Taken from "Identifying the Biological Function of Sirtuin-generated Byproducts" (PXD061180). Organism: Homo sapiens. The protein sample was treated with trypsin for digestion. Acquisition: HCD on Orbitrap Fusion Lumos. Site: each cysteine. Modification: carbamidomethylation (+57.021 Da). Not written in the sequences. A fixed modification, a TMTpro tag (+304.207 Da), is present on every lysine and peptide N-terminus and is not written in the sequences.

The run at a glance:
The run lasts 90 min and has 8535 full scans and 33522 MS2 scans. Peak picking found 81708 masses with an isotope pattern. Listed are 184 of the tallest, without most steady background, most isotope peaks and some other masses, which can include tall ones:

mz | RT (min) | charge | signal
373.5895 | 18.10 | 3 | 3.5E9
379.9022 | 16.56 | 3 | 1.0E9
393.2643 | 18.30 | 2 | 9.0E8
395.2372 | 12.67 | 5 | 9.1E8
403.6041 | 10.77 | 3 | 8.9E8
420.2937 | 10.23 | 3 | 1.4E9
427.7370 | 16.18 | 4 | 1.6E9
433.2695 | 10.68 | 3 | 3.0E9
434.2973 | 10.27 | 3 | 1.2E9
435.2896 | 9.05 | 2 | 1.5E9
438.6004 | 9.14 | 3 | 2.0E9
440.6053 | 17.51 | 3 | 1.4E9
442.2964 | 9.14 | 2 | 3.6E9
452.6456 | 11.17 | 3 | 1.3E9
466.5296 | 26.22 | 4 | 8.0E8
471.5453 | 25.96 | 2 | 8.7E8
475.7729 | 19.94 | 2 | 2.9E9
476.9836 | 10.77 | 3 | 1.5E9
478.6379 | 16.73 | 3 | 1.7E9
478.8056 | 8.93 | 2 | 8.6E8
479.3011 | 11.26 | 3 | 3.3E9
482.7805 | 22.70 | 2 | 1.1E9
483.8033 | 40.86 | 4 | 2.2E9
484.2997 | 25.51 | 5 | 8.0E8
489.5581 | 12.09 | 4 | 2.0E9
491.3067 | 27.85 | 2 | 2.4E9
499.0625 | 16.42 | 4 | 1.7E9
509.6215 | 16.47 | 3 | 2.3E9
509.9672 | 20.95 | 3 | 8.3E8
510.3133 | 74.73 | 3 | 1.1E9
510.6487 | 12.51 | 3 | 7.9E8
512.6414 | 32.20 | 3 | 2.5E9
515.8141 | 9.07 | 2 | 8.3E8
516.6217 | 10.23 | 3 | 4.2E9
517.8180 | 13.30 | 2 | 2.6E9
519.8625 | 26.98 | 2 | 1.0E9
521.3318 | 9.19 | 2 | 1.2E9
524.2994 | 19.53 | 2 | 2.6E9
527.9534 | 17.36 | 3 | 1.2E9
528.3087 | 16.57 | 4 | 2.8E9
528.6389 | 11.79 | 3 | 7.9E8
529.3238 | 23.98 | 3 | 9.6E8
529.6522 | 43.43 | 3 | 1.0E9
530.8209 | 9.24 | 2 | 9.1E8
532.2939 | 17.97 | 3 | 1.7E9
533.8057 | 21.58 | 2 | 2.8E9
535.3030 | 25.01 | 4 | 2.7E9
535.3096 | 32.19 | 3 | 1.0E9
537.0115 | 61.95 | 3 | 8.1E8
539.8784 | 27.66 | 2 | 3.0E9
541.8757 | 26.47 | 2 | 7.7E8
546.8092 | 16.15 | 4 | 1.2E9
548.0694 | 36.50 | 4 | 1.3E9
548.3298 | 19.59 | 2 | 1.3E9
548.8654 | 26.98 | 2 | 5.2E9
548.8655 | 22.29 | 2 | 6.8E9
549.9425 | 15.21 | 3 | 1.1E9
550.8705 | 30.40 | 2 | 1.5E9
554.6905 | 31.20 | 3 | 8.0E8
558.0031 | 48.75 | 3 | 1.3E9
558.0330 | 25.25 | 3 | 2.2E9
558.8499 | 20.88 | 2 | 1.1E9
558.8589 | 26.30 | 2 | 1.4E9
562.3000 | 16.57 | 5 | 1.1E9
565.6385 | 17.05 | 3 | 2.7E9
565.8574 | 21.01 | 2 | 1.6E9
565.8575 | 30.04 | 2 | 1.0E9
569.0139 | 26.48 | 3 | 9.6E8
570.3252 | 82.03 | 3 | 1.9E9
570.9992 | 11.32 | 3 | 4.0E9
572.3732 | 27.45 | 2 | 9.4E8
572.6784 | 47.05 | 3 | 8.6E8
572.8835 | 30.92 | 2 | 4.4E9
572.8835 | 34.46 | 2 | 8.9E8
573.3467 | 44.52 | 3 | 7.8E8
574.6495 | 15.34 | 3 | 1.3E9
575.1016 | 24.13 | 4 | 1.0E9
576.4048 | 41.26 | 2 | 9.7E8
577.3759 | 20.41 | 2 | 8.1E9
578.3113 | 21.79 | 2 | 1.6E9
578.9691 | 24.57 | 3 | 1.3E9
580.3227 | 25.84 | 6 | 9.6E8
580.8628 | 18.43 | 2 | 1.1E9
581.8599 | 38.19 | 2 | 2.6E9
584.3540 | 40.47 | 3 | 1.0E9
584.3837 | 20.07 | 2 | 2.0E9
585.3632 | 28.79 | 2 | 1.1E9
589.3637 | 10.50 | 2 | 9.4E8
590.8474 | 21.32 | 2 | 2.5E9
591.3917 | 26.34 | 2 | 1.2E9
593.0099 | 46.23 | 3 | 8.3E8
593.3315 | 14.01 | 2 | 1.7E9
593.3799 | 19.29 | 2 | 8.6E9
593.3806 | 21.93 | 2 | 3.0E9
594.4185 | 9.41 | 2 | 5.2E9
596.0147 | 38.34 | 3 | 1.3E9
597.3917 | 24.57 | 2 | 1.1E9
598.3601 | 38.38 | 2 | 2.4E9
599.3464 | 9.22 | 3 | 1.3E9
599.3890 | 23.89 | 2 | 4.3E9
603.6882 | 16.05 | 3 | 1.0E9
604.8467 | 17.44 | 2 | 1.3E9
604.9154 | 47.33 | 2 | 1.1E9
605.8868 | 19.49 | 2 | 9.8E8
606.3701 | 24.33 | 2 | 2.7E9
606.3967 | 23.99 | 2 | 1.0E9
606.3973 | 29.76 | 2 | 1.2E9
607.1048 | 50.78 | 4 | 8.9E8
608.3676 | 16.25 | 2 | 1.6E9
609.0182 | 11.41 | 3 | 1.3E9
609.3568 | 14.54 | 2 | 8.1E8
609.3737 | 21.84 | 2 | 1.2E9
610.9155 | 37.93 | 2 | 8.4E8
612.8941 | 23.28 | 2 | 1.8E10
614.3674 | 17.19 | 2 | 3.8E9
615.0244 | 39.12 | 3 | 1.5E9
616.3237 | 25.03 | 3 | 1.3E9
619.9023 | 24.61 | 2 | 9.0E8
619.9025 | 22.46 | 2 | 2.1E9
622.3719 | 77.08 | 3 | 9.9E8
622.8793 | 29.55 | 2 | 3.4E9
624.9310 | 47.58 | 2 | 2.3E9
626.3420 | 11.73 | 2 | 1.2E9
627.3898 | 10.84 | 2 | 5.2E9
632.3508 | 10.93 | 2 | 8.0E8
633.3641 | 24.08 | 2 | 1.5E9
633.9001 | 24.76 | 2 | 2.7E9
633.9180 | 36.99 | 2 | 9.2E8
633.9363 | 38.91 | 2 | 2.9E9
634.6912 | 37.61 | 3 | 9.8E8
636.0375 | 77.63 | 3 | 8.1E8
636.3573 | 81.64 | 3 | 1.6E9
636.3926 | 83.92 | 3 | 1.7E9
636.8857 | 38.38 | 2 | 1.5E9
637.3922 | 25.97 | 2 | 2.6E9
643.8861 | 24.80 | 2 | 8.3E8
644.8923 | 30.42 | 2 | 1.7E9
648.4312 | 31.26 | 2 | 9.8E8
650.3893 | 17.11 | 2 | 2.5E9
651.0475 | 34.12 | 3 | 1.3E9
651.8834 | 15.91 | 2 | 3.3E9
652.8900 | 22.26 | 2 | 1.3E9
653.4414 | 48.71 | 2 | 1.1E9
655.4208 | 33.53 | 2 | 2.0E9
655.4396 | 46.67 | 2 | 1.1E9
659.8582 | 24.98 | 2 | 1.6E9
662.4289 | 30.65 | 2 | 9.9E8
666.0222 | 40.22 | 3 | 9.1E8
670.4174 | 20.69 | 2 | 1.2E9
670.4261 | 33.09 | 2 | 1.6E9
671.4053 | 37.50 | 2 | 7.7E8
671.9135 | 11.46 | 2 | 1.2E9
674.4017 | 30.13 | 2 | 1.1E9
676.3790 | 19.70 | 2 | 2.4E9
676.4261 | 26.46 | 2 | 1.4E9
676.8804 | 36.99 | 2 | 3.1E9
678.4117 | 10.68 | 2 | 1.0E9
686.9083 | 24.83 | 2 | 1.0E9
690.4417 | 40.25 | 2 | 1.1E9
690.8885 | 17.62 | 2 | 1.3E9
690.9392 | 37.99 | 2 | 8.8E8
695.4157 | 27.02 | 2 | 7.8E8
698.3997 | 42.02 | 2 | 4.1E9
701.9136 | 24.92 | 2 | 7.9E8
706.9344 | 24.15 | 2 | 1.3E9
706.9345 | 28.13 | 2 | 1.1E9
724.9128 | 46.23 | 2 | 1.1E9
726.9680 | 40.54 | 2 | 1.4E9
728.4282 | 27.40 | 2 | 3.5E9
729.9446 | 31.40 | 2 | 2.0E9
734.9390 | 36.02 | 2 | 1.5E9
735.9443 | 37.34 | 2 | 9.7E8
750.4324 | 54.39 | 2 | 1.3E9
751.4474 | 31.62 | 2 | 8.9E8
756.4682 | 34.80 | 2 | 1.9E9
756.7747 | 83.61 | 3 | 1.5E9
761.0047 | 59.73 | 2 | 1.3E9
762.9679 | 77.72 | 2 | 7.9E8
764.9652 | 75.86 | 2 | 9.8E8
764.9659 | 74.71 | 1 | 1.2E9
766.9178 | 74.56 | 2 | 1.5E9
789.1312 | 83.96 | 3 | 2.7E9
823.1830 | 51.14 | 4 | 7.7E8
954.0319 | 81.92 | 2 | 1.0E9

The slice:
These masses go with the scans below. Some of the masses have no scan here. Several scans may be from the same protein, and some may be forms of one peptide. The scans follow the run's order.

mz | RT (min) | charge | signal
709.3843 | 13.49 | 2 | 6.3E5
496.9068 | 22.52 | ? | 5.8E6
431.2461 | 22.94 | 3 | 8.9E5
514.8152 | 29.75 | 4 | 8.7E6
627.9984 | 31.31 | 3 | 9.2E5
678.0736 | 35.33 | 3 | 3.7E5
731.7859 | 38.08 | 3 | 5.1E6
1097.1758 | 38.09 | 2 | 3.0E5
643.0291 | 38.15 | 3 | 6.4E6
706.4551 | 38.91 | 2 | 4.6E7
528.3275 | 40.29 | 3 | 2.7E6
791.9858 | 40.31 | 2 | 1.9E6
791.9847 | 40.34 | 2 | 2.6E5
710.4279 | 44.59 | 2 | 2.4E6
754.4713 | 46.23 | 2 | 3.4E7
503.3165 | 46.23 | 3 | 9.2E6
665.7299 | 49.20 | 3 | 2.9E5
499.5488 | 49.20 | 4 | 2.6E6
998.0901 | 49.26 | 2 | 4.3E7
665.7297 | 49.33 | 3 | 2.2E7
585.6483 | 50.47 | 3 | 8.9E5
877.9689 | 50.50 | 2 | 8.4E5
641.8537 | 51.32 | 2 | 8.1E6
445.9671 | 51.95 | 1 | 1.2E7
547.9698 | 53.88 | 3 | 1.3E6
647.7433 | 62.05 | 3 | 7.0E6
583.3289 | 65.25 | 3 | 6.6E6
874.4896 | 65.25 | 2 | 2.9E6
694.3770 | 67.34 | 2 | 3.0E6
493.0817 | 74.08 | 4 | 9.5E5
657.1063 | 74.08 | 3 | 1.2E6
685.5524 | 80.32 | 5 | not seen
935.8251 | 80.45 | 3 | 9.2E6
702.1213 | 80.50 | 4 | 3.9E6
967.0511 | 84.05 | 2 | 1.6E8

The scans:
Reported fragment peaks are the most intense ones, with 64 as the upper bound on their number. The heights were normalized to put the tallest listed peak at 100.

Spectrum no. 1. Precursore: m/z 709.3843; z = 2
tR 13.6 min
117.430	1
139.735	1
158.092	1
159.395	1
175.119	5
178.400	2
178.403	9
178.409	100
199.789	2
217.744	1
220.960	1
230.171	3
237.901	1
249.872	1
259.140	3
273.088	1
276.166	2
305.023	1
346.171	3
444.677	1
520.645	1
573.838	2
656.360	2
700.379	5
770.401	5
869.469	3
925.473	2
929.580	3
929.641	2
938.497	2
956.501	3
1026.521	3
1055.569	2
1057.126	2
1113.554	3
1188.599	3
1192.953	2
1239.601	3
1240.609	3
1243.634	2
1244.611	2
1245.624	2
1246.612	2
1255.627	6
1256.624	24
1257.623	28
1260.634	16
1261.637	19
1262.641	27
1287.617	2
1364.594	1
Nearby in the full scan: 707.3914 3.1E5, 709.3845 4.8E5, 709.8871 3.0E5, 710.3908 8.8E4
Rank 1: STYNVSVSTR, 90%
Source protein: Poly(A) polymerase alpha (PAPOLA, P51003)
Interpreted peaks:
y1 175.12
y2 276.17
y8 925.47
y9 1026.52
b3 656.36
b4 770.40
b5 869.47
b6 956.50
b7 1055.57
y1-17 158.09
y2-17 259.14
y3-17 346.17
b6-18 938.50
p-18^2+ 700.38

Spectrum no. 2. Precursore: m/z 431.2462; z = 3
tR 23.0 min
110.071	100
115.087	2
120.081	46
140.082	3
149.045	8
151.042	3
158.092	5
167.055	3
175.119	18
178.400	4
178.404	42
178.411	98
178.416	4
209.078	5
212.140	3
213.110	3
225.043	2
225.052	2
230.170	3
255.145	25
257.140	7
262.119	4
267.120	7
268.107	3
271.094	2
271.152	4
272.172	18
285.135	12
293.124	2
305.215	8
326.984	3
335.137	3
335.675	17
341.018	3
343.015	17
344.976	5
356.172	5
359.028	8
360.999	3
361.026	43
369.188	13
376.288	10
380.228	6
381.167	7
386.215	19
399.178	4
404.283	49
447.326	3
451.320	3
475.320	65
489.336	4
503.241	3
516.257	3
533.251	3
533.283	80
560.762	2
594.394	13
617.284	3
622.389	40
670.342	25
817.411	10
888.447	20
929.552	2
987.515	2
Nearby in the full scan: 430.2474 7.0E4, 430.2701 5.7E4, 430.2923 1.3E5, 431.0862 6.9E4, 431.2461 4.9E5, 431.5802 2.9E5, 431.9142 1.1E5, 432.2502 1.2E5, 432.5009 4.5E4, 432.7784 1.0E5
Rank 1: VAFHFNPR, 99%
Source protein: Galectin-3 (LGALS3, P17931) (or a close relative)
Interpreted peaks:
y1 175.12
y2 272.17
y3 386.22
y4 533.28
y5 670.34
y5^2+ 335.68
y6 817.41
y7 888.45
b1 404.28
b2 475.32
b3 622.39
b4^2+ 380.23
y1-17 158.09
y2-17 255.15
y3-17 369.19
y4-17 516.26
a1 376.29
a2 447.33
a3 594.39
internal FH-28 257.14
internal FN 262.12
internal FH 285.14
internal AFH 356.17
internal HFN 399.18
internal AFHF 503.24
imm(H) 110.07
imm(F) 120.08
whole tag 305.22

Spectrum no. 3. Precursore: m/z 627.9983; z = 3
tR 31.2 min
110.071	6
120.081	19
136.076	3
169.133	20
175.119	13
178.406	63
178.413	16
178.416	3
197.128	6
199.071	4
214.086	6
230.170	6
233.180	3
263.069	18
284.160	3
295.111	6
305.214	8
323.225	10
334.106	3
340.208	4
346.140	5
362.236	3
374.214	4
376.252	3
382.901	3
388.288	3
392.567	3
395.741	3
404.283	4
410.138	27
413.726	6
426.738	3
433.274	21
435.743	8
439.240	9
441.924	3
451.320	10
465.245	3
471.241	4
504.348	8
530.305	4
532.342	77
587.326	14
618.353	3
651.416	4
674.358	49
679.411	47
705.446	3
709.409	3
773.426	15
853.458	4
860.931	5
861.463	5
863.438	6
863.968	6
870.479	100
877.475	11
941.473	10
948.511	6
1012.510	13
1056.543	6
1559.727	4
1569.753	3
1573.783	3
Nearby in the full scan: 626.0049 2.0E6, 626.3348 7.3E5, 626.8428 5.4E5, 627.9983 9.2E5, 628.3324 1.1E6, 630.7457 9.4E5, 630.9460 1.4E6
Rank 1: GAVFM[Oxidation]DAPVSGGVGAAR, 99%
Source protein: 3-hydroxyisobutyrate dehydrogenase, mitochondrial (HIBADH, P31937)
Interpreted peaks:
y1 175.12
y4 374.21
y6 530.31
y7 587.33
y8 674.36
y9 773.43
y10 870.48
y10^2+ 435.74
y12 1056.54
b1 362.24
b2 433.27
b3 532.34
b4 679.41
b6 941.47
b7 1012.51
y10-17 853.46
y10-18^2+ 426.74
b6-64 877.48
b7-64 948.51
a3 504.35
a4 651.42
internal PV-28 169.13
internal PV 197.13
internal M[Oxidation]D 263.07
internal PVS 284.16
internal FM[Oxidation] 295.11
internal M[Oxidation]DA 334.11
internal FM[Oxidation]D 410.14
imm(F) 120.08
whole tag 305.21

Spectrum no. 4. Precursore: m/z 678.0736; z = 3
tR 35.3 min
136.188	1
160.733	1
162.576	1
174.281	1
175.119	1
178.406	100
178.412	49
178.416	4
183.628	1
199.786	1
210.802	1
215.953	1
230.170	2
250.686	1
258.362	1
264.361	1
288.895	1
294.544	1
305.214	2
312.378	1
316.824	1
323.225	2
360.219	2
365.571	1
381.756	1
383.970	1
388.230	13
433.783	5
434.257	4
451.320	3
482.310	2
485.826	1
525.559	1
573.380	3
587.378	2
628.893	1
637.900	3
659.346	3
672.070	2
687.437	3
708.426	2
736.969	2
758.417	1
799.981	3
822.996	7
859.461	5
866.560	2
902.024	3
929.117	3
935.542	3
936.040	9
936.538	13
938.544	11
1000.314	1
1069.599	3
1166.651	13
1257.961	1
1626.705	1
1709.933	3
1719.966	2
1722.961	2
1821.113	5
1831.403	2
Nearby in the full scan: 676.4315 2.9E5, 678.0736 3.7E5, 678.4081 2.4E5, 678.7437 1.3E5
Rank 1: EKPPITVVGDVGGR, 99%
Source protein: Phosphoribosyl pyrophosphate synthase-associated protein 1 (PRPSAP1, Q14558) (or a close relative)
Interpreted peaks:
y1 175.12
y4 388.23
y7 659.35
y8 758.42
y9 859.46
y11 1069.60
y12 1166.65
y13^2+ 799.98
b1 434.26
b2 866.56
b2^2+ 433.78
b3^2+ 482.31
b5^2+ 587.38
b6^2+ 637.90
b7^2+ 687.44
b8^2+ 736.97
b10^2+ 823.00
b6-18^2+ 628.89
p-18^3+ 672.07
whole tag 305.21

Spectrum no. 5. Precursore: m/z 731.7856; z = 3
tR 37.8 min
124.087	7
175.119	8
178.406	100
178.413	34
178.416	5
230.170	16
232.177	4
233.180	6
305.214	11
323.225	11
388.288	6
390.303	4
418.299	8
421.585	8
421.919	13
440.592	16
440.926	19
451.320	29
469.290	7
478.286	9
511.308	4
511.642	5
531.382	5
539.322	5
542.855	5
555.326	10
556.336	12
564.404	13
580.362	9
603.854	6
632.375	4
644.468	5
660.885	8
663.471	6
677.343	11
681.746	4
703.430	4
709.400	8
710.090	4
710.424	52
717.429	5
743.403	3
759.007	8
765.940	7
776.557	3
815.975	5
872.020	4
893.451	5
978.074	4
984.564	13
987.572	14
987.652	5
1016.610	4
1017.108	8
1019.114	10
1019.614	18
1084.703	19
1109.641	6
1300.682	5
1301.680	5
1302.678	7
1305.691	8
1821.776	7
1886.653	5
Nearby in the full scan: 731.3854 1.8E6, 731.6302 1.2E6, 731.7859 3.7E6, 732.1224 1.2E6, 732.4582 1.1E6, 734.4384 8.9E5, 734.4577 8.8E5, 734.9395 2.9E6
Rank 1: EQDKPPNLVLK, 99%
Source protein: Peptidyl-prolyl cis-trans isomerase-like 4 (PPIL4, Q8WUA2)
Interpreted peaks:
y1 451.32
y2 564.40
y3 663.47
y4 776.56
y6 987.65
y7 1084.70
y7^2+ 542.86
y8^2+ 759.01
b3 677.34
b4 1109.64
b4^2+ 555.33
b5^2+ 603.85
b7^2+ 709.40
b8^2+ 765.94
b10^2+ 872.02
whole tag 305.21

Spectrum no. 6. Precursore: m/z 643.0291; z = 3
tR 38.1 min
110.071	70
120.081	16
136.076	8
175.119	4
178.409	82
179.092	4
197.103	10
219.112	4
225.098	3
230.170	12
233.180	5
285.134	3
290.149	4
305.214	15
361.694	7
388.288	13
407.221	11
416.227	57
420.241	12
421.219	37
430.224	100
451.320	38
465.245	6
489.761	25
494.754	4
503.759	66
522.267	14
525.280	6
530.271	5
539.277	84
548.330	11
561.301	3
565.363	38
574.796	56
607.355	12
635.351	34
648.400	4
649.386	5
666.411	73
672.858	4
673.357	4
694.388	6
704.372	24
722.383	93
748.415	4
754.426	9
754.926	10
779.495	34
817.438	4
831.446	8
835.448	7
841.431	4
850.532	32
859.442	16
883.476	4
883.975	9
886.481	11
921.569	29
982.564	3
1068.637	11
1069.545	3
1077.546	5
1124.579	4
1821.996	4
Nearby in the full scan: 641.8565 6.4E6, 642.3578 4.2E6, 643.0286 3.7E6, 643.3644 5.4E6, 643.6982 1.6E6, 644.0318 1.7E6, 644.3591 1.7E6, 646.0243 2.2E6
Rank 1: CGLSHFAALTNK, 99%
Source protein: RCC1-like G exchanging factor-like protein (RCC1L, Q96I51)
Interpreted peaks:
y1 451.32
y2 565.36
y3 666.41
y4 779.50
y5 850.53
y6 921.57
y7 1068.64
b1 465.25
b2 522.27
b3 635.35
b4 722.38
b5 859.44
b5^2+ 430.22
b6^2+ 503.76
b7 1077.55
b7^2+ 539.28
b8^2+ 574.80
y3-18 648.40
y3-17 649.39
b4-18 704.37
b5-18 841.43
b5-18^2+ 421.22
b6-18^2+ 494.75
b7-18^2+ 530.27
b10-18^2+ 672.86
a3 607.36
a4 694.39
a5 831.45
internal SH-28 197.10
internal FA 219.11
internal SH 225.10
internal HF 285.13
internal FAA 290.15
imm(H) 110.07
imm(F) 120.08
whole tag 305.21
b10-18^2+ iso1 673.36

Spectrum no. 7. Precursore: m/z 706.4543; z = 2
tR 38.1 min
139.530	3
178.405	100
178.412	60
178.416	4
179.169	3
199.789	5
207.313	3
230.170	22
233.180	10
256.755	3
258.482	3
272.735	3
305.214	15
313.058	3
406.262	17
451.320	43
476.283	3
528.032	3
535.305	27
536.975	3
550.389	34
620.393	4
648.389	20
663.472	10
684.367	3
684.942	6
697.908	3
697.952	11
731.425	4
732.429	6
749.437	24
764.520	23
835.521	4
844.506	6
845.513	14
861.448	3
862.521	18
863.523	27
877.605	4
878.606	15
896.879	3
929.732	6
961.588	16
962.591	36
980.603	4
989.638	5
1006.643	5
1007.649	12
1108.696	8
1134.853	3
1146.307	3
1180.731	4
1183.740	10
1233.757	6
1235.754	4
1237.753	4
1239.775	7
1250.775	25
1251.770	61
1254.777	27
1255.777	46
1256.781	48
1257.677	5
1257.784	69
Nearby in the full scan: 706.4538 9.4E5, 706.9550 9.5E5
Rank 1: TEITIVK, 99%
Source protein: Septin-9 (SEPTIN9, Q9UHD8)
Interpreted peaks:
y1 451.32
y2 550.39
y3 663.47
y4 764.52
y5 877.61
y6 1006.64
b1 406.26
b2 535.31
b3 648.39
b4 749.44
b5 862.52
b6 961.59
b4-18 731.43
b5-18 844.51
a3 620.39
whole tag 305.21

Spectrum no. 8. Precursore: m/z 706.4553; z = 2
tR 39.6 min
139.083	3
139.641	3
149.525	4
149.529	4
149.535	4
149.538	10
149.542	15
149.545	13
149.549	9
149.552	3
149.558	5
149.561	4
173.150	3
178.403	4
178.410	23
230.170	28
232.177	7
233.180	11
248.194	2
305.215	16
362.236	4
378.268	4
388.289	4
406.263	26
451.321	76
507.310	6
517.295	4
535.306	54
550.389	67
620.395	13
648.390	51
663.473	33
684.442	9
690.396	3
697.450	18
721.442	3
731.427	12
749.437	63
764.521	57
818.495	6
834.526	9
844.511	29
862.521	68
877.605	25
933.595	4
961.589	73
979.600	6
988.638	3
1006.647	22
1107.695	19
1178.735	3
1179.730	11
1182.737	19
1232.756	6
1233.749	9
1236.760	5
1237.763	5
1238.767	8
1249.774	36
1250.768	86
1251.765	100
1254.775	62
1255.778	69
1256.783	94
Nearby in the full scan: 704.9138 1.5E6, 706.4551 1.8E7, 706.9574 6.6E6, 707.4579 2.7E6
Same precursor as scan 7, but 2 min later. Shared peaks include scan 7's b5, b6, y1, y2, y3, y4, y5 and y6.
Rank 1: TEITIVK, 99%
Source protein: Septin-9 (SEPTIN9, Q9UHD8)
Interpreted peaks:
y1 451.32
y2 550.39
y3 663.47
y4 764.52
y5 877.61
y6 1006.65
b1 406.26
b2 535.31
b3 648.39
b4 749.44
b5 862.52
b6 961.59
y6-18 988.64
b2-18 517.30
b4-18 731.43
b5-18 844.51
a1 378.27
a2 507.31
a3 620.40
a4 721.44
a5 834.53
a6 933.60
p-18^2+ 697.45
whole tag 305.22

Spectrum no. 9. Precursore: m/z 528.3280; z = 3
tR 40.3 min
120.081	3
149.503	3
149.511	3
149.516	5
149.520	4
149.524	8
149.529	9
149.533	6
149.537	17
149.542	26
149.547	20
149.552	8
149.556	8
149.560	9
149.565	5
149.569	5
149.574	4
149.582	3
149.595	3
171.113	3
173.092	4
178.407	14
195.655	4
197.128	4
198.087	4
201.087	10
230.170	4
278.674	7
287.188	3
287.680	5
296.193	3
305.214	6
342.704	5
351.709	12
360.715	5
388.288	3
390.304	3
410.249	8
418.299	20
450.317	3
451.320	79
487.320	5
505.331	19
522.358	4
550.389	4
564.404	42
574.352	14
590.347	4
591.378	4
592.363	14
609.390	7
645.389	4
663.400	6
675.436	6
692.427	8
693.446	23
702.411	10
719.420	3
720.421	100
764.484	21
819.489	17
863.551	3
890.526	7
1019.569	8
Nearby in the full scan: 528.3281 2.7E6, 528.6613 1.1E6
Rank 1: ISSQVAELK, 99%
Source protein: Nck-associated protein 1 (NCKAP1, Q9Y2A7)
Interpreted peaks:
y1 451.32
y2 564.40
y3 693.45
y4 764.48
y5 863.55
b1 418.30
b2 505.33
b3 592.36
b4 720.42
b5 819.49
b6 890.53
b7 1019.57
y3-18 675.44
b2-18 487.32
b3-18 574.35
b4-18 702.41
a1 390.30
a4 692.43
internal VA 171.11
internal AE-28 173.09
internal AE 201.09
whole tag 305.21

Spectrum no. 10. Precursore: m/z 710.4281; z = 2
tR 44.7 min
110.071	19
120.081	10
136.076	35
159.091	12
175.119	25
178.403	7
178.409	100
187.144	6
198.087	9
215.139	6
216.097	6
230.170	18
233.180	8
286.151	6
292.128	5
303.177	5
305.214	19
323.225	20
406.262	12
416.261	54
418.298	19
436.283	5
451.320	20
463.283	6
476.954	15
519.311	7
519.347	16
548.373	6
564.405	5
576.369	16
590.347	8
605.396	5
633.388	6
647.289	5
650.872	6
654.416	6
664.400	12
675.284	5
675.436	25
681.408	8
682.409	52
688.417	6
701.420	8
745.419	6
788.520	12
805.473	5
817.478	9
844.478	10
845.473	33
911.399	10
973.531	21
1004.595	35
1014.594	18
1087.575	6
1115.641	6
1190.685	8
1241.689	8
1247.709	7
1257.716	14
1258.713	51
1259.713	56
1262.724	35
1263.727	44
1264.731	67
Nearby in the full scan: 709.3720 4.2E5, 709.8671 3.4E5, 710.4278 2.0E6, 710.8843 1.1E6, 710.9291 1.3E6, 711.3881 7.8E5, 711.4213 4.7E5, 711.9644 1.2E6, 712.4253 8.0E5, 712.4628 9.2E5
Rank 1: TGLVLTDIQR, 99%
Source protein: BUD13 homolog (BUD13, Q9BRD0)
Interpreted peaks:
y1 175.12
y2 303.18
y3 416.26
y6 745.42
y9 1014.59
b1 406.26
b2 463.28
b3 576.37
b4 675.44
b5 788.52
b7 1004.60
y2-17 286.15
a3 548.37
p-18^2+ 701.42
whole tag 305.21

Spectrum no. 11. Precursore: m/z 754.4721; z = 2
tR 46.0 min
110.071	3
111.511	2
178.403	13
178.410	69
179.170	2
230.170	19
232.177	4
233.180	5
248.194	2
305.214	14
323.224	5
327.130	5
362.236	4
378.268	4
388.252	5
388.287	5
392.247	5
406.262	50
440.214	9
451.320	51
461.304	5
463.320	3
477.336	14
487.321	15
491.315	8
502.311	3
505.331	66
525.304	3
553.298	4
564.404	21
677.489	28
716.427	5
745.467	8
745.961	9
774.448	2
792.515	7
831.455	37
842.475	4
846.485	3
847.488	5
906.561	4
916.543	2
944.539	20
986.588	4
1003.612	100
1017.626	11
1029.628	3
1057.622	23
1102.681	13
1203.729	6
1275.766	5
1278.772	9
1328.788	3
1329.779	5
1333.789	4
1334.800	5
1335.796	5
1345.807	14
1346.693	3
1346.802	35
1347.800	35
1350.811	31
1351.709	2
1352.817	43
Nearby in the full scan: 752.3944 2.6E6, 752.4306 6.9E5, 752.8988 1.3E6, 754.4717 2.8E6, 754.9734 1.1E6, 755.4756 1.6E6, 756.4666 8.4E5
Rank 1: TVPNDLLK, 99%
Source protein: Hepatocyte growth factor receptor (MET, P08581)
Interpreted peaks:
y1 451.32
y2 564.40
y3 677.49
y4 792.52
y5 906.56
y6 1003.61
y6^2+ 502.31
y7 1102.68
b1 406.26
b2 505.33
b4 716.43
b5 831.46
b6 944.54
b7 1057.62
y4-17^2+ 388.25
y6-17 986.59
b2-18 487.32
a1 378.27
a2 477.34
a6 916.54
a7 1029.63
p-18^2+ 745.47
p-17^2+ 745.96
internal PND 327.13
internal PNDL 440.21
internal PNDLL 553.30
whole tag 305.21

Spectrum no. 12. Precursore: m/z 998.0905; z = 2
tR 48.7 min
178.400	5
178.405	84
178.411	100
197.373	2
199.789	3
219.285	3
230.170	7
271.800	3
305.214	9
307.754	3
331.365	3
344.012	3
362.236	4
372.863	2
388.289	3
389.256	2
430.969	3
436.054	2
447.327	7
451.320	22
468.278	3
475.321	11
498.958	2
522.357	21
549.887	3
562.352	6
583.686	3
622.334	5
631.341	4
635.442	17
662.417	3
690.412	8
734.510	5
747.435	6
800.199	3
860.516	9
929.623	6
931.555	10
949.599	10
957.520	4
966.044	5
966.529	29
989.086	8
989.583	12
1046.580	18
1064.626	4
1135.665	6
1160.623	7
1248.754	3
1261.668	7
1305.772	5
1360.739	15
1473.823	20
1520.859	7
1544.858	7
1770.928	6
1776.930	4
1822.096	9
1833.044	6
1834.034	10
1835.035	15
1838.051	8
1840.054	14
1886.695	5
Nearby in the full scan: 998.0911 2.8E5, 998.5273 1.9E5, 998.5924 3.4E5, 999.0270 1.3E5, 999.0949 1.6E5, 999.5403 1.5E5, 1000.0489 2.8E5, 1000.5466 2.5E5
Rank 1: GISQGLADNTVIAK, 99%
Source protein: Threonine--tRNA ligase 1, cytoplasmic (TARS1, P26639)
Interpreted peaks:
y1 451.32
y2 522.36
y3 635.44
y4 734.51
y6 949.60
y7 1064.63
y8 1135.67
y9 1248.75
y10 1305.77
y12 1520.86
b1 362.24
b2 475.32
b3 562.35
b4 690.41
b5 747.44
b6 860.52
b7 931.56
b8 1046.58
b9 1160.62
b10 1261.67
b11 1360.74
b12 1473.82
b13 1544.86
a2 447.33
a4 662.42
p-18^2+ 989.09
p-17^2+ 989.58
whole tag 305.21

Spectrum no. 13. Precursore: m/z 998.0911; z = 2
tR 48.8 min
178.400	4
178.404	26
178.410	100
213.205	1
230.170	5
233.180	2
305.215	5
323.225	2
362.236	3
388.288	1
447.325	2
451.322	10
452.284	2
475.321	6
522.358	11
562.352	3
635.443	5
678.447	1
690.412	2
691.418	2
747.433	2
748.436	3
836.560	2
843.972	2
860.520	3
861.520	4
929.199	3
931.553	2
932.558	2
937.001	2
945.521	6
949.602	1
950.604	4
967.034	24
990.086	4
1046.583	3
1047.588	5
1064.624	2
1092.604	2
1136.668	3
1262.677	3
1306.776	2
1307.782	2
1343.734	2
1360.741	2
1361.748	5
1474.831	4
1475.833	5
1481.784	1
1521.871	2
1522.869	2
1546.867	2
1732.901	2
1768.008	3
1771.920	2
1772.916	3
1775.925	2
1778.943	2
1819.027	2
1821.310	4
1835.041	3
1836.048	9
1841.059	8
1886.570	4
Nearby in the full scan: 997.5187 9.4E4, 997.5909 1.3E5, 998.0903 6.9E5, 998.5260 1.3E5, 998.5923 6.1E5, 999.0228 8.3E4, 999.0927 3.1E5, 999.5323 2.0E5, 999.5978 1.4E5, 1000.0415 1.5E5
The same precursor as scan 12 and at about the same time. The peaks in common include that scan's b7, b8, b11, y1, y2, y3, y6 and y7.
Rank 1: GISQGLADNTVIAK, 99%
Source protein: Threonine--tRNA ligase 1, cytoplasmic (TARS1, P26639)
Interpreted peaks:
y1 451.32
y2 522.36
y3 635.44
y6 949.60
y7 1064.62
b1 362.24
b2 475.32
b3 562.35
b4 690.41
b5 747.43
b6 860.52
b7 931.55
b8 1046.58
b11 1360.74
a2 447.33
whole tag 305.22

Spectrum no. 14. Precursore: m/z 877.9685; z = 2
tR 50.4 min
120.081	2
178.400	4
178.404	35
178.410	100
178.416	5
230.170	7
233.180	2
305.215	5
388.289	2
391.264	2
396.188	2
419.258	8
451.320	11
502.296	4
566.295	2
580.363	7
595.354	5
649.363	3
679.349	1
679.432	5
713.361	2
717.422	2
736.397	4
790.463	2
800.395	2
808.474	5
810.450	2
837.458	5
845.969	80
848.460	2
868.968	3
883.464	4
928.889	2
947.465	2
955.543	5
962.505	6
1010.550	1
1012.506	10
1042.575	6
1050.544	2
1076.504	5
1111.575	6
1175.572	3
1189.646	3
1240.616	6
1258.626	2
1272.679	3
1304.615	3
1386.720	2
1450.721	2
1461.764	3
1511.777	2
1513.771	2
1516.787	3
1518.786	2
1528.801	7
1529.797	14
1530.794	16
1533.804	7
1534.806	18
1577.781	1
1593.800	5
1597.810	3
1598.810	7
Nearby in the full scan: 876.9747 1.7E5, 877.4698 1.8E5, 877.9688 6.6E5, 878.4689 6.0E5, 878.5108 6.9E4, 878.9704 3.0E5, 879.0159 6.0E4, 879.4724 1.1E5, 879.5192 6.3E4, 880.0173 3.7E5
Rank 1: NM[Oxidation]FSFEVEK, 99%
Source protein: Threonine--tRNA ligase 1, cytoplasmic (TARS1, P26639)
Interpreted peaks:
y1 451.32
y2 580.36
y3 679.43
y4 808.47
y5 955.54
y6 1042.58
y7 1189.65
b1 419.26
b2 566.30
b3 713.36
b4 800.40
b5 947.47
b6 1076.50
b7 1175.57
b8 1304.62
y4-18 790.46
y8-64 1272.68
b2-64 502.30
b3-64 649.36
b4-64 736.40
b5-64 883.46
b6-64 1012.51
b7-64 1111.58
b8-64 1240.62
a1 391.26
p-64^2+ 845.97
p-18^2+ 868.97
imm(F) 120.08
whole tag 305.22

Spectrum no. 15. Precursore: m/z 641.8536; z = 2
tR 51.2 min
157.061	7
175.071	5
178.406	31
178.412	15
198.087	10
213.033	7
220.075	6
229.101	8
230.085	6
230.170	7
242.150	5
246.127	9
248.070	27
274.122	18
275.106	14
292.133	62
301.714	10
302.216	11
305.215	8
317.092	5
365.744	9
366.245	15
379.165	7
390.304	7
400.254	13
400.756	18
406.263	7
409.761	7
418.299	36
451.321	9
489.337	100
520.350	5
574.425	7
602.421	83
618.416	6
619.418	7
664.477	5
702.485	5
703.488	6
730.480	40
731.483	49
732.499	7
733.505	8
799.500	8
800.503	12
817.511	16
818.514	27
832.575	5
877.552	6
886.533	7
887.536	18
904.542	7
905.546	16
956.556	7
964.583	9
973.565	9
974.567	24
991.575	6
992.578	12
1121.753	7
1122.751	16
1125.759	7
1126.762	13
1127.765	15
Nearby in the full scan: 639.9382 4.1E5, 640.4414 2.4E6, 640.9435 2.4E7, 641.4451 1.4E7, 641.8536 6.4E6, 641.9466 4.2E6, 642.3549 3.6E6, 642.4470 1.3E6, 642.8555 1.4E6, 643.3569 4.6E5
Rank 1: LALQSSSCL, 99%
Source protein: Nck-associated protein 1 (NCKAP1, Q9Y2A7)
Interpreted peaks:
y2 292.13
y3 379.17
b1 418.30
b2 489.34
b3 602.42
b4 730.48
b5 817.51
b6 904.54
b7 991.58
y2-18 274.12
b5-18 799.50
b6-18 886.53
b7-18 973.57
a1 390.30
a3 574.43
a4 702.49
internal SS-18 157.06
internal SS 175.07
internal SC-28 220.08
internal LQ 242.15
internal SC 248.07
whole tag 305.22

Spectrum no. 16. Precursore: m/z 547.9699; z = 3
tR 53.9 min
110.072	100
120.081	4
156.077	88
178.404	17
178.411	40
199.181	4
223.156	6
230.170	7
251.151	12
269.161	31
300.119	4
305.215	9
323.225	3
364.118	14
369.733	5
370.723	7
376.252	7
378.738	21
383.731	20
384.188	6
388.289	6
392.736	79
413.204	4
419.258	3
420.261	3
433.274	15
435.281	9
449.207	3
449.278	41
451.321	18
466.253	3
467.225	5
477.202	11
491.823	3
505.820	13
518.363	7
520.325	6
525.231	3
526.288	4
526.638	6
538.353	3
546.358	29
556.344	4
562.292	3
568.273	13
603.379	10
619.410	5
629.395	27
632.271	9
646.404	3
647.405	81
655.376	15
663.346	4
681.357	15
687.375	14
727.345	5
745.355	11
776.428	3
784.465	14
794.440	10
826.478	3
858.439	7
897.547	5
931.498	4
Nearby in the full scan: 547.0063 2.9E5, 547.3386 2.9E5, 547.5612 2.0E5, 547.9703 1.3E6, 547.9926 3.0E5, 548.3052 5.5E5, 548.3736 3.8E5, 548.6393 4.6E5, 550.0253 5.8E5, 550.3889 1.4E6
Rank 1: AGLTHIITM[Oxidation]DLH, 50%; else AGLTHLITM[Oxidation]DLH, 50%
Mass alone cannot separate the I and L versions.
Source protein: Phosphoribosyl pyrophosphate synthase-associated protein 1 (PRPSAP1, Q14558) (or a close relative)
Interpreted peaks for the leading candidate:
y1 156.08
y2 269.16
y3 384.19
y5 632.27
y6 745.36
y7 858.44
b1 376.25
b2 433.27
b3 546.36
b4 647.41
b5 784.47
b5^2+ 392.74
b6 897.55
b6^2+ 449.28
b7^2+ 505.82
b8^2+ 556.34
b10^2+ 687.38
y2-18 251.15
y4-64 467.23
y5-64 568.27
y6-64 681.36
y6-18 727.35
y7-64 794.44
y8-64 931.50
b4-18 629.40
b5-18^2+ 383.73
a3 518.36
a4 619.41
p-64^3+ 526.64
internal TM[Oxidation]D 364.12
internal ITM[Oxidation]D 477.20
imm(H) 110.07
whole tag 305.22

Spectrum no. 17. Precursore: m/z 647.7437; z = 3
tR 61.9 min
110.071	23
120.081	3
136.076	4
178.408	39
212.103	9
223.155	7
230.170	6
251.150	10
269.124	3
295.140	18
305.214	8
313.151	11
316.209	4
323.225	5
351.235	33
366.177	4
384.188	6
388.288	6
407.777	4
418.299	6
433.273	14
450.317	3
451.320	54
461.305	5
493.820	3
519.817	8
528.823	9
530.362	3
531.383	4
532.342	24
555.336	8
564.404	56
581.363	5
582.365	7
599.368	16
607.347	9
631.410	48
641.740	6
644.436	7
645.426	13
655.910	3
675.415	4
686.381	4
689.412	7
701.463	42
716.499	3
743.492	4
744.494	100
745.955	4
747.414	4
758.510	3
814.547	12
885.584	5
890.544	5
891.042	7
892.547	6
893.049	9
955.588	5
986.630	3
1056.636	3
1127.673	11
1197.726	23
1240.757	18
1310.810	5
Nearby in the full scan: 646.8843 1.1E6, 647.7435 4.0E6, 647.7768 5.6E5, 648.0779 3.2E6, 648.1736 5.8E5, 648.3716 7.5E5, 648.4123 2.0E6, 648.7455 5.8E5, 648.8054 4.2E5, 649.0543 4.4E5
Rank 1: QVVLPNTALHLK, 99%
Source protein: Major vault protein (MVP, Q14764)
Interpreted peaks:
y1 451.32
y2 564.40
y3 701.46
y3^2+ 351.24
y4 814.55
y4^2+ 407.78
y5 885.58
y6 986.63
y6^2+ 493.82
y8 1197.73
y8^2+ 599.37
y9 1310.81
y9^2+ 655.91
b1 433.27
b2 532.34
b3 631.41
b4 744.49
b6 955.59
b7 1056.64
b8 1127.67
b9 1240.76
b10^2+ 689.41
b11^2+ 745.96
a4 716.50
p-18^3+ 641.74
internal PN 212.10
internal LH-28 223.16
internal LH 251.15
internal PNT-18 295.14
internal PNT 313.15
internal PNTA 384.19
imm(H) 110.07
whole tag 305.21

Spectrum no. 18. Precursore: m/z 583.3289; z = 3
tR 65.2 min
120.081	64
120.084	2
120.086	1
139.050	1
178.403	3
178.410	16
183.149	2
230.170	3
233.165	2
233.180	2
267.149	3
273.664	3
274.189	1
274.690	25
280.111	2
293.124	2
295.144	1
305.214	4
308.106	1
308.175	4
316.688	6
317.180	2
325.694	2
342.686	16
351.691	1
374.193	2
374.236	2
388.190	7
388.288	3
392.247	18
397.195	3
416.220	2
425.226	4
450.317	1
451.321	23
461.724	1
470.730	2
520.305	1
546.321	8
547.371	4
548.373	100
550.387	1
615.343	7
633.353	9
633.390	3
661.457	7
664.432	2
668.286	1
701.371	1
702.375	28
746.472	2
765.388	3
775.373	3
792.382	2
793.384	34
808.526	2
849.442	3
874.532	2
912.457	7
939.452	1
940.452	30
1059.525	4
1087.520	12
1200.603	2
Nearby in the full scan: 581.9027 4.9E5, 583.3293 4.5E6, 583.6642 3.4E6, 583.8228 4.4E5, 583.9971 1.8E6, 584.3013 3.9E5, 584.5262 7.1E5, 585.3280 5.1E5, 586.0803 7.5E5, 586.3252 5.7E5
Rank 1: SPGSCFFLPK, 99%
Source protein: Threonine--tRNA ligase 1, cytoplasmic (TARS1, P26639)
Interpreted peaks:
y1 451.32
y2 548.37
y2^2+ 274.69
y3 661.46
y4 808.53
b1 392.25
b3 546.32
b4 633.35
b5 793.38
b6 940.45
b7 1087.52
b8 1200.60
b4-18 615.34
b5-18 775.37
a5 765.39
a6 912.46
a7 1059.53
internal FF-28 267.15
internal CF-28 280.11
internal FF 295.14
internal CF 308.11
imm(F) 120.08
whole tag 305.21

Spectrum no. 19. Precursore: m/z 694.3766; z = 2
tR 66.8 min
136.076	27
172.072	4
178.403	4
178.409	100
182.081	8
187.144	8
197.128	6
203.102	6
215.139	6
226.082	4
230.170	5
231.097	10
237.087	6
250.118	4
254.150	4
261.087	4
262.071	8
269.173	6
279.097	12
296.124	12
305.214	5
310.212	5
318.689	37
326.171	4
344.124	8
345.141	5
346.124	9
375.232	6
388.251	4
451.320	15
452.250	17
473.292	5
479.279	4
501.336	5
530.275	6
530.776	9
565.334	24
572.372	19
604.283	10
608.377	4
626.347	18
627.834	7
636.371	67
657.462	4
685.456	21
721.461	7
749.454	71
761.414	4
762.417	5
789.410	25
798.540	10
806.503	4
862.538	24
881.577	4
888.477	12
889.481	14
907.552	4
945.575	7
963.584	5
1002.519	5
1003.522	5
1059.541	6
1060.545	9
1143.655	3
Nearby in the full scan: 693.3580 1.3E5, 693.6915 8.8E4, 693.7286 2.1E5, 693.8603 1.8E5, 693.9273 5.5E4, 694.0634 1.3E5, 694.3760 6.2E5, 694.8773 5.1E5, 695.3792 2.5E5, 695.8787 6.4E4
Rank 1: M[Oxidation]IAILTENY, 99%
Source protein: Threonine--tRNA ligase 1, cytoplasmic (TARS1, P26639)
Interpreted peaks:
y1 182.08
y2 296.12
b1 452.25
b2 565.33
b3 636.37
b4 749.45
b5 862.54
b6 963.58
y2-17 279.10
b2-64 501.34
b3-64 572.37
b4-64 685.46
b5-64 798.54
b6-18 945.58
a3 608.38
a4 721.46
internal TEN 345.14
imm(Y) 136.08
whole tag 305.21

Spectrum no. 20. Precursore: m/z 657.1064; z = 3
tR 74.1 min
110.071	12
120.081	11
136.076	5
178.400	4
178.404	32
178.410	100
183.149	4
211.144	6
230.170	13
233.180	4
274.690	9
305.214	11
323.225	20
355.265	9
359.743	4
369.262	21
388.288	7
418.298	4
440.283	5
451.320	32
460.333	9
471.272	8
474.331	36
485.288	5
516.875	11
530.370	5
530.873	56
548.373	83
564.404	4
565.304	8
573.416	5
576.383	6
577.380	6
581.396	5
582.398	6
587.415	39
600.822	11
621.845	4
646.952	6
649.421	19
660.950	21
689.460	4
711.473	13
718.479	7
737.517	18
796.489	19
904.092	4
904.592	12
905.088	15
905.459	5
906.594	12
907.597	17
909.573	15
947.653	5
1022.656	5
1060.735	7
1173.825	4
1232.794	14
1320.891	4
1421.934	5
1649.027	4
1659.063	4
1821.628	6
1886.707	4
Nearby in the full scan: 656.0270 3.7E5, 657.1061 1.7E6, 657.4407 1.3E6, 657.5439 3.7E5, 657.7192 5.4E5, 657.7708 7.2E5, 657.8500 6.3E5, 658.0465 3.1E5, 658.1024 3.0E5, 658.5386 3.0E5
Rank 1: KPLIIFTPK, 99%
Source protein: 2-oxoglutarate dehydrogenase-like, mitochondrial (OGDHL, Q9ULD0) (or a close relative)
Interpreted peaks:
y1 451.32
y2 548.37
y2^2+ 274.69
y3 649.42
y4 796.49
y5 909.57
y6 1022.66
y8 1232.79
b1 737.52
b1^2+ 369.26
b3 947.65
b3^2+ 474.33
b4 1060.74
b4^2+ 530.87
b5 1173.83
b5^2+ 587.42
b6 1320.89
b6^2+ 660.95
b7 1421.93
b7^2+ 711.47
internal PL-28 183.15
internal PL 211.14
imm(F) 120.08
whole tag 305.21

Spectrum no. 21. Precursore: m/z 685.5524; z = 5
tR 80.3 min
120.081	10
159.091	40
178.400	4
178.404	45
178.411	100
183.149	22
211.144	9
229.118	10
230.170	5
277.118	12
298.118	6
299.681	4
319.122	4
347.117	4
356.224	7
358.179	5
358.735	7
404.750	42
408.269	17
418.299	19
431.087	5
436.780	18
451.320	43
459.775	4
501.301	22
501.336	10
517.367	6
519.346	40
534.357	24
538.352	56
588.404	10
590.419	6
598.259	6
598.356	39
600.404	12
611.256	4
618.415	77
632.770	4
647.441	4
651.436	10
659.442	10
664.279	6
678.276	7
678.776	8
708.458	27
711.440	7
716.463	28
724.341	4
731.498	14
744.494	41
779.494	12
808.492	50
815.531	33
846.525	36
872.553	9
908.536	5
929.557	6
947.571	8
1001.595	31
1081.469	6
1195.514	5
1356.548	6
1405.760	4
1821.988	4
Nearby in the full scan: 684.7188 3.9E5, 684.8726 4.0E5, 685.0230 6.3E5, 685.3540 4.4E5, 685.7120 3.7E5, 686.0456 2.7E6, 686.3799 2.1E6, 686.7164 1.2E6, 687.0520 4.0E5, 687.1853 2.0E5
Rank 1: LTVIDTPGFGDHINNENCWQPIM[Oxidation]K, 90%
Source protein: Septin-9 (SEPTIN9, Q9UHD8)
Interpreted peaks:
y1 451.32
y2 598.36
y2^2+ 299.68
y3 711.44
y3^2+ 356.22
y4 808.49
y4^2+ 404.75
b1 418.30
b2 519.35
b3 618.42
b4 731.50
b5 846.53
b6 947.57
y2-64 534.36
y3-64 647.44
y4-64 744.49
y5-64 872.55
b2-18 501.34
b3-18 600.40
b6-18 929.56
a3 590.42
internal PI-28 183.15
internal PI 211.14
internal ID 229.12
internal CW-28 319.12
internal CW 347.12
internal PIM[Oxidation] 358.18
internal PGFGDH 611.26
imm(F) 120.08
imm(W) 159.09

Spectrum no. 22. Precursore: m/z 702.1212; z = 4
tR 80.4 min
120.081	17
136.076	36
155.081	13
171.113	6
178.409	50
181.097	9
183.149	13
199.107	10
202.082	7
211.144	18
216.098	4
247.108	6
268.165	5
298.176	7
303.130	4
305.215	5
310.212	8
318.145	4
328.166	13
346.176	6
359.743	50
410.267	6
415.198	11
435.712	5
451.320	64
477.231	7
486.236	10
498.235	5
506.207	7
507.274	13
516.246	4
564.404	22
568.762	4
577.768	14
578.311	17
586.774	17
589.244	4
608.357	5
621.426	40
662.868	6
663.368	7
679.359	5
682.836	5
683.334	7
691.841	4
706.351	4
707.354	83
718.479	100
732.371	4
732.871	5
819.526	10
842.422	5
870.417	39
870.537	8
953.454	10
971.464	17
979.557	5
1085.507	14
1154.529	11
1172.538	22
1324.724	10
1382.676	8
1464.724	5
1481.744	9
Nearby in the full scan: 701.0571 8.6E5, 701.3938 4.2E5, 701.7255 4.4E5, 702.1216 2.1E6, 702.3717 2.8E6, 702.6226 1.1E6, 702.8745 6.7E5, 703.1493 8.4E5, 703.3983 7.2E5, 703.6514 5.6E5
Rank 1: SDAEYTNSPLVPTFCTPGLK, 99%
Source protein: Spindle and kinetochore-associated protein 3 (SKA3, Q8IX90)
Interpreted peaks:
y1 451.32
y2 564.40
y3 621.43
y4 718.48
y4^2+ 359.74
y5 819.53
y5^2+ 410.27
y6 979.56
y9 1324.72
y9^2+ 662.87
b2 507.27
b3 578.31
b4 707.35
b5 870.42
b6 971.46
b7 1085.51
b8 1172.54
b10 1382.68
b11 1481.74
b6-18 953.45
b8-18 1154.53
b11-17 1464.72
a4 679.36
a5 842.42
internal PG 155.08
internal GL 171.11
internal PT-18 181.10
internal PL-28 183.15
internal PT 199.11
internal NS 202.08
internal PL 211.14
internal TN 216.10
internal PGL 268.17
internal SPL 298.18
internal TNS 303.13
internal PLV 310.21
internal PTF-18 328.17
internal PTF 346.18
internal PTFC 506.21
imm(F) 120.08
imm(Y) 136.08
whole tag 305.22
y9^2+ iso1 663.37

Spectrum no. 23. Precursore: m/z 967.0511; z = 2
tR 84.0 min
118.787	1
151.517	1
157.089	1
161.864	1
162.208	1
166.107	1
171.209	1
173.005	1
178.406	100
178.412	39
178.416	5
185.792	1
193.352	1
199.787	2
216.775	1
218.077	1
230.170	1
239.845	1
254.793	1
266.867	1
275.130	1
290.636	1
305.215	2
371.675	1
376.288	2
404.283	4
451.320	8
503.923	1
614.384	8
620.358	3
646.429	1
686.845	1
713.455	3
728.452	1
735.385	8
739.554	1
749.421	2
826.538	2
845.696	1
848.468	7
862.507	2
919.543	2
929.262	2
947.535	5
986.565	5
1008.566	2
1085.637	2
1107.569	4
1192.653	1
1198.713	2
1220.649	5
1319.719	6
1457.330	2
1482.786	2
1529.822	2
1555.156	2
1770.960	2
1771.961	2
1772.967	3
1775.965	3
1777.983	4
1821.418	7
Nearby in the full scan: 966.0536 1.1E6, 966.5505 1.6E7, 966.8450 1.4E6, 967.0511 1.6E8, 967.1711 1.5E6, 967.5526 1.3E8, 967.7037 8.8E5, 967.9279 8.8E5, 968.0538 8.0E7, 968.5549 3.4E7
Rank 1: VTDDLVCLVYK, 99%
Source protein: Signal recognition particle 9 kDa protein (SRP9, P49458)
Interpreted peaks:
y1 451.32
y2 614.38
y3 713.46
y4 826.54
y5 986.57
y6 1085.64
y7 1198.71
y10 1529.82
b1 404.28
b3 620.36
b4 735.39
b5 848.47
b6 947.54
b7 1107.57
b8 1220.65
b9 1319.72
b10 1482.79
a1 376.29
a6 919.54
a8 1192.65
whole tag 305.22

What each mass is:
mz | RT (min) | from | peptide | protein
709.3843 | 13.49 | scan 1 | STYNVSVSTR | PAPOLA
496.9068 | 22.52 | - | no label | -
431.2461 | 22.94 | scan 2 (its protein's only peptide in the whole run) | VAFHFNPR | LGALS3 (or a close relative) (rests on one peptide)
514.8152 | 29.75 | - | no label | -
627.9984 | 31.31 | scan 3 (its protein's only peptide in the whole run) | GAVFM[Oxidation]DAPVSGGVGAAR | HIBADH (rests on one peptide)
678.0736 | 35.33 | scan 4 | EKPPITVVGDVGGR | PRPSAP1 (or a close relative)
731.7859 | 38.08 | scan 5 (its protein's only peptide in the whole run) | EQDKPPNLVLK | PPIL4 (rests on one peptide)
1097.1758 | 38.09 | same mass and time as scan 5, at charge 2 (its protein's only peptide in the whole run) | EQDKPPNLVLK | PPIL4 (rests on one peptide)
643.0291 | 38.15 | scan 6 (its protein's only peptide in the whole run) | CGLSHFAALTNK | RCC1L (rests on one peptide)
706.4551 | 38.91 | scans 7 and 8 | TEITIVK | SEPTIN9
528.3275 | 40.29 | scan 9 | ISSQVAELK | NCKAP1
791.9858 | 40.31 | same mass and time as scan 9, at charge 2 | ISSQVAELK | NCKAP1
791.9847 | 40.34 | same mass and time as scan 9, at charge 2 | ISSQVAELK | NCKAP1
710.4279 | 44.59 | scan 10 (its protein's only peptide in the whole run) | TGLVLTDIQR | BUD13 (rests on one peptide)
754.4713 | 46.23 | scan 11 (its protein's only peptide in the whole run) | TVPNDLLK | MET (rests on one peptide)
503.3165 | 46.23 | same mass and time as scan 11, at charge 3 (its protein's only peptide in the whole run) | TVPNDLLK | MET (rests on one peptide)
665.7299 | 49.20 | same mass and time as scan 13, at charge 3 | GISQGLADNTVIAK | TARS1
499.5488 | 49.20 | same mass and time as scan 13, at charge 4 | GISQGLADNTVIAK | TARS1
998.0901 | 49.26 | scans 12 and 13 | GISQGLADNTVIAK | TARS1
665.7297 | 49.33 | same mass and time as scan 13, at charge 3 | GISQGLADNTVIAK | TARS1
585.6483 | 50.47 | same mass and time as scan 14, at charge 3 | NM[Oxidation]FSFEVEK | TARS1
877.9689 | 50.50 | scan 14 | NM[Oxidation]FSFEVEK | TARS1
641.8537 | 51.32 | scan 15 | LALQSSSCL | NCKAP1
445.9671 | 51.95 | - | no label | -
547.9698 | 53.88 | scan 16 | AGLTHIITM[Oxidation]DLH (I or L uncertain) | PRPSAP1 (or a close relative)
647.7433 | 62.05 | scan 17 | QVVLPNTALHLK | MVP
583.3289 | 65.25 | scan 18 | SPGSCFFLPK | TARS1
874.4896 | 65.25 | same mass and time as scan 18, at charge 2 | SPGSCFFLPK | TARS1
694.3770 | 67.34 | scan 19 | M[Oxidation]IAILTENY | TARS1
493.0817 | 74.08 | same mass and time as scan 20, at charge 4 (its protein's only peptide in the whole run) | KPLIIFTPK | OGDHL (or a close relative) (rests on one peptide)
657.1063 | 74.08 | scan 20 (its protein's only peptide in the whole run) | KPLIIFTPK | OGDHL (or a close relative) (rests on one peptide)
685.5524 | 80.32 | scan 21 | LTVIDTPGFGDHINNENCWQPIM[Oxidation]K | SEPTIN9
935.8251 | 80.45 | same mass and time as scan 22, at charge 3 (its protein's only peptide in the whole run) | SDAEYTNSPLVPTFCTPGLK | SKA3 (rests on one peptide)
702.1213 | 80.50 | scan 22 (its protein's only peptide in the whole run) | SDAEYTNSPLVPTFCTPGLK | SKA3 (rests on one peptide)
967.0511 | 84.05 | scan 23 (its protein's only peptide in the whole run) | VTDDLVCLVYK | SRP9 (rests on one peptide)

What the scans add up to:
- Scans 4 and 16: 2 peptides of Phosphoribosyl pyrophosphate synthase-associated protein 1 (PRPSAP1, Q14558). These scans cover residues 125-136 and 237-250 of its 356 residues. Each could also come from a close relative.
- Scans 7, 8 and 21: 2 peptides of Septin-9 (SEPTIN9, Q9UHD8). These scans cover residues 150-156 and 358-381 of its 586 residues.
- Scans 9 and 15: 2 peptides of Nck-associated protein 1 (NCKAP1, Q9Y2A7). These scans cover residues 285-293 and 859-867 of its 1128 residues.
- Scans 12, 13, 14, 18 and 19: 4 peptides of Threonine--tRNA ligase 1, cytoplasmic (TARS1, P26639). These scans cover residues 108-121, 339-348, 395-403 and 600-608 of its 723 residues.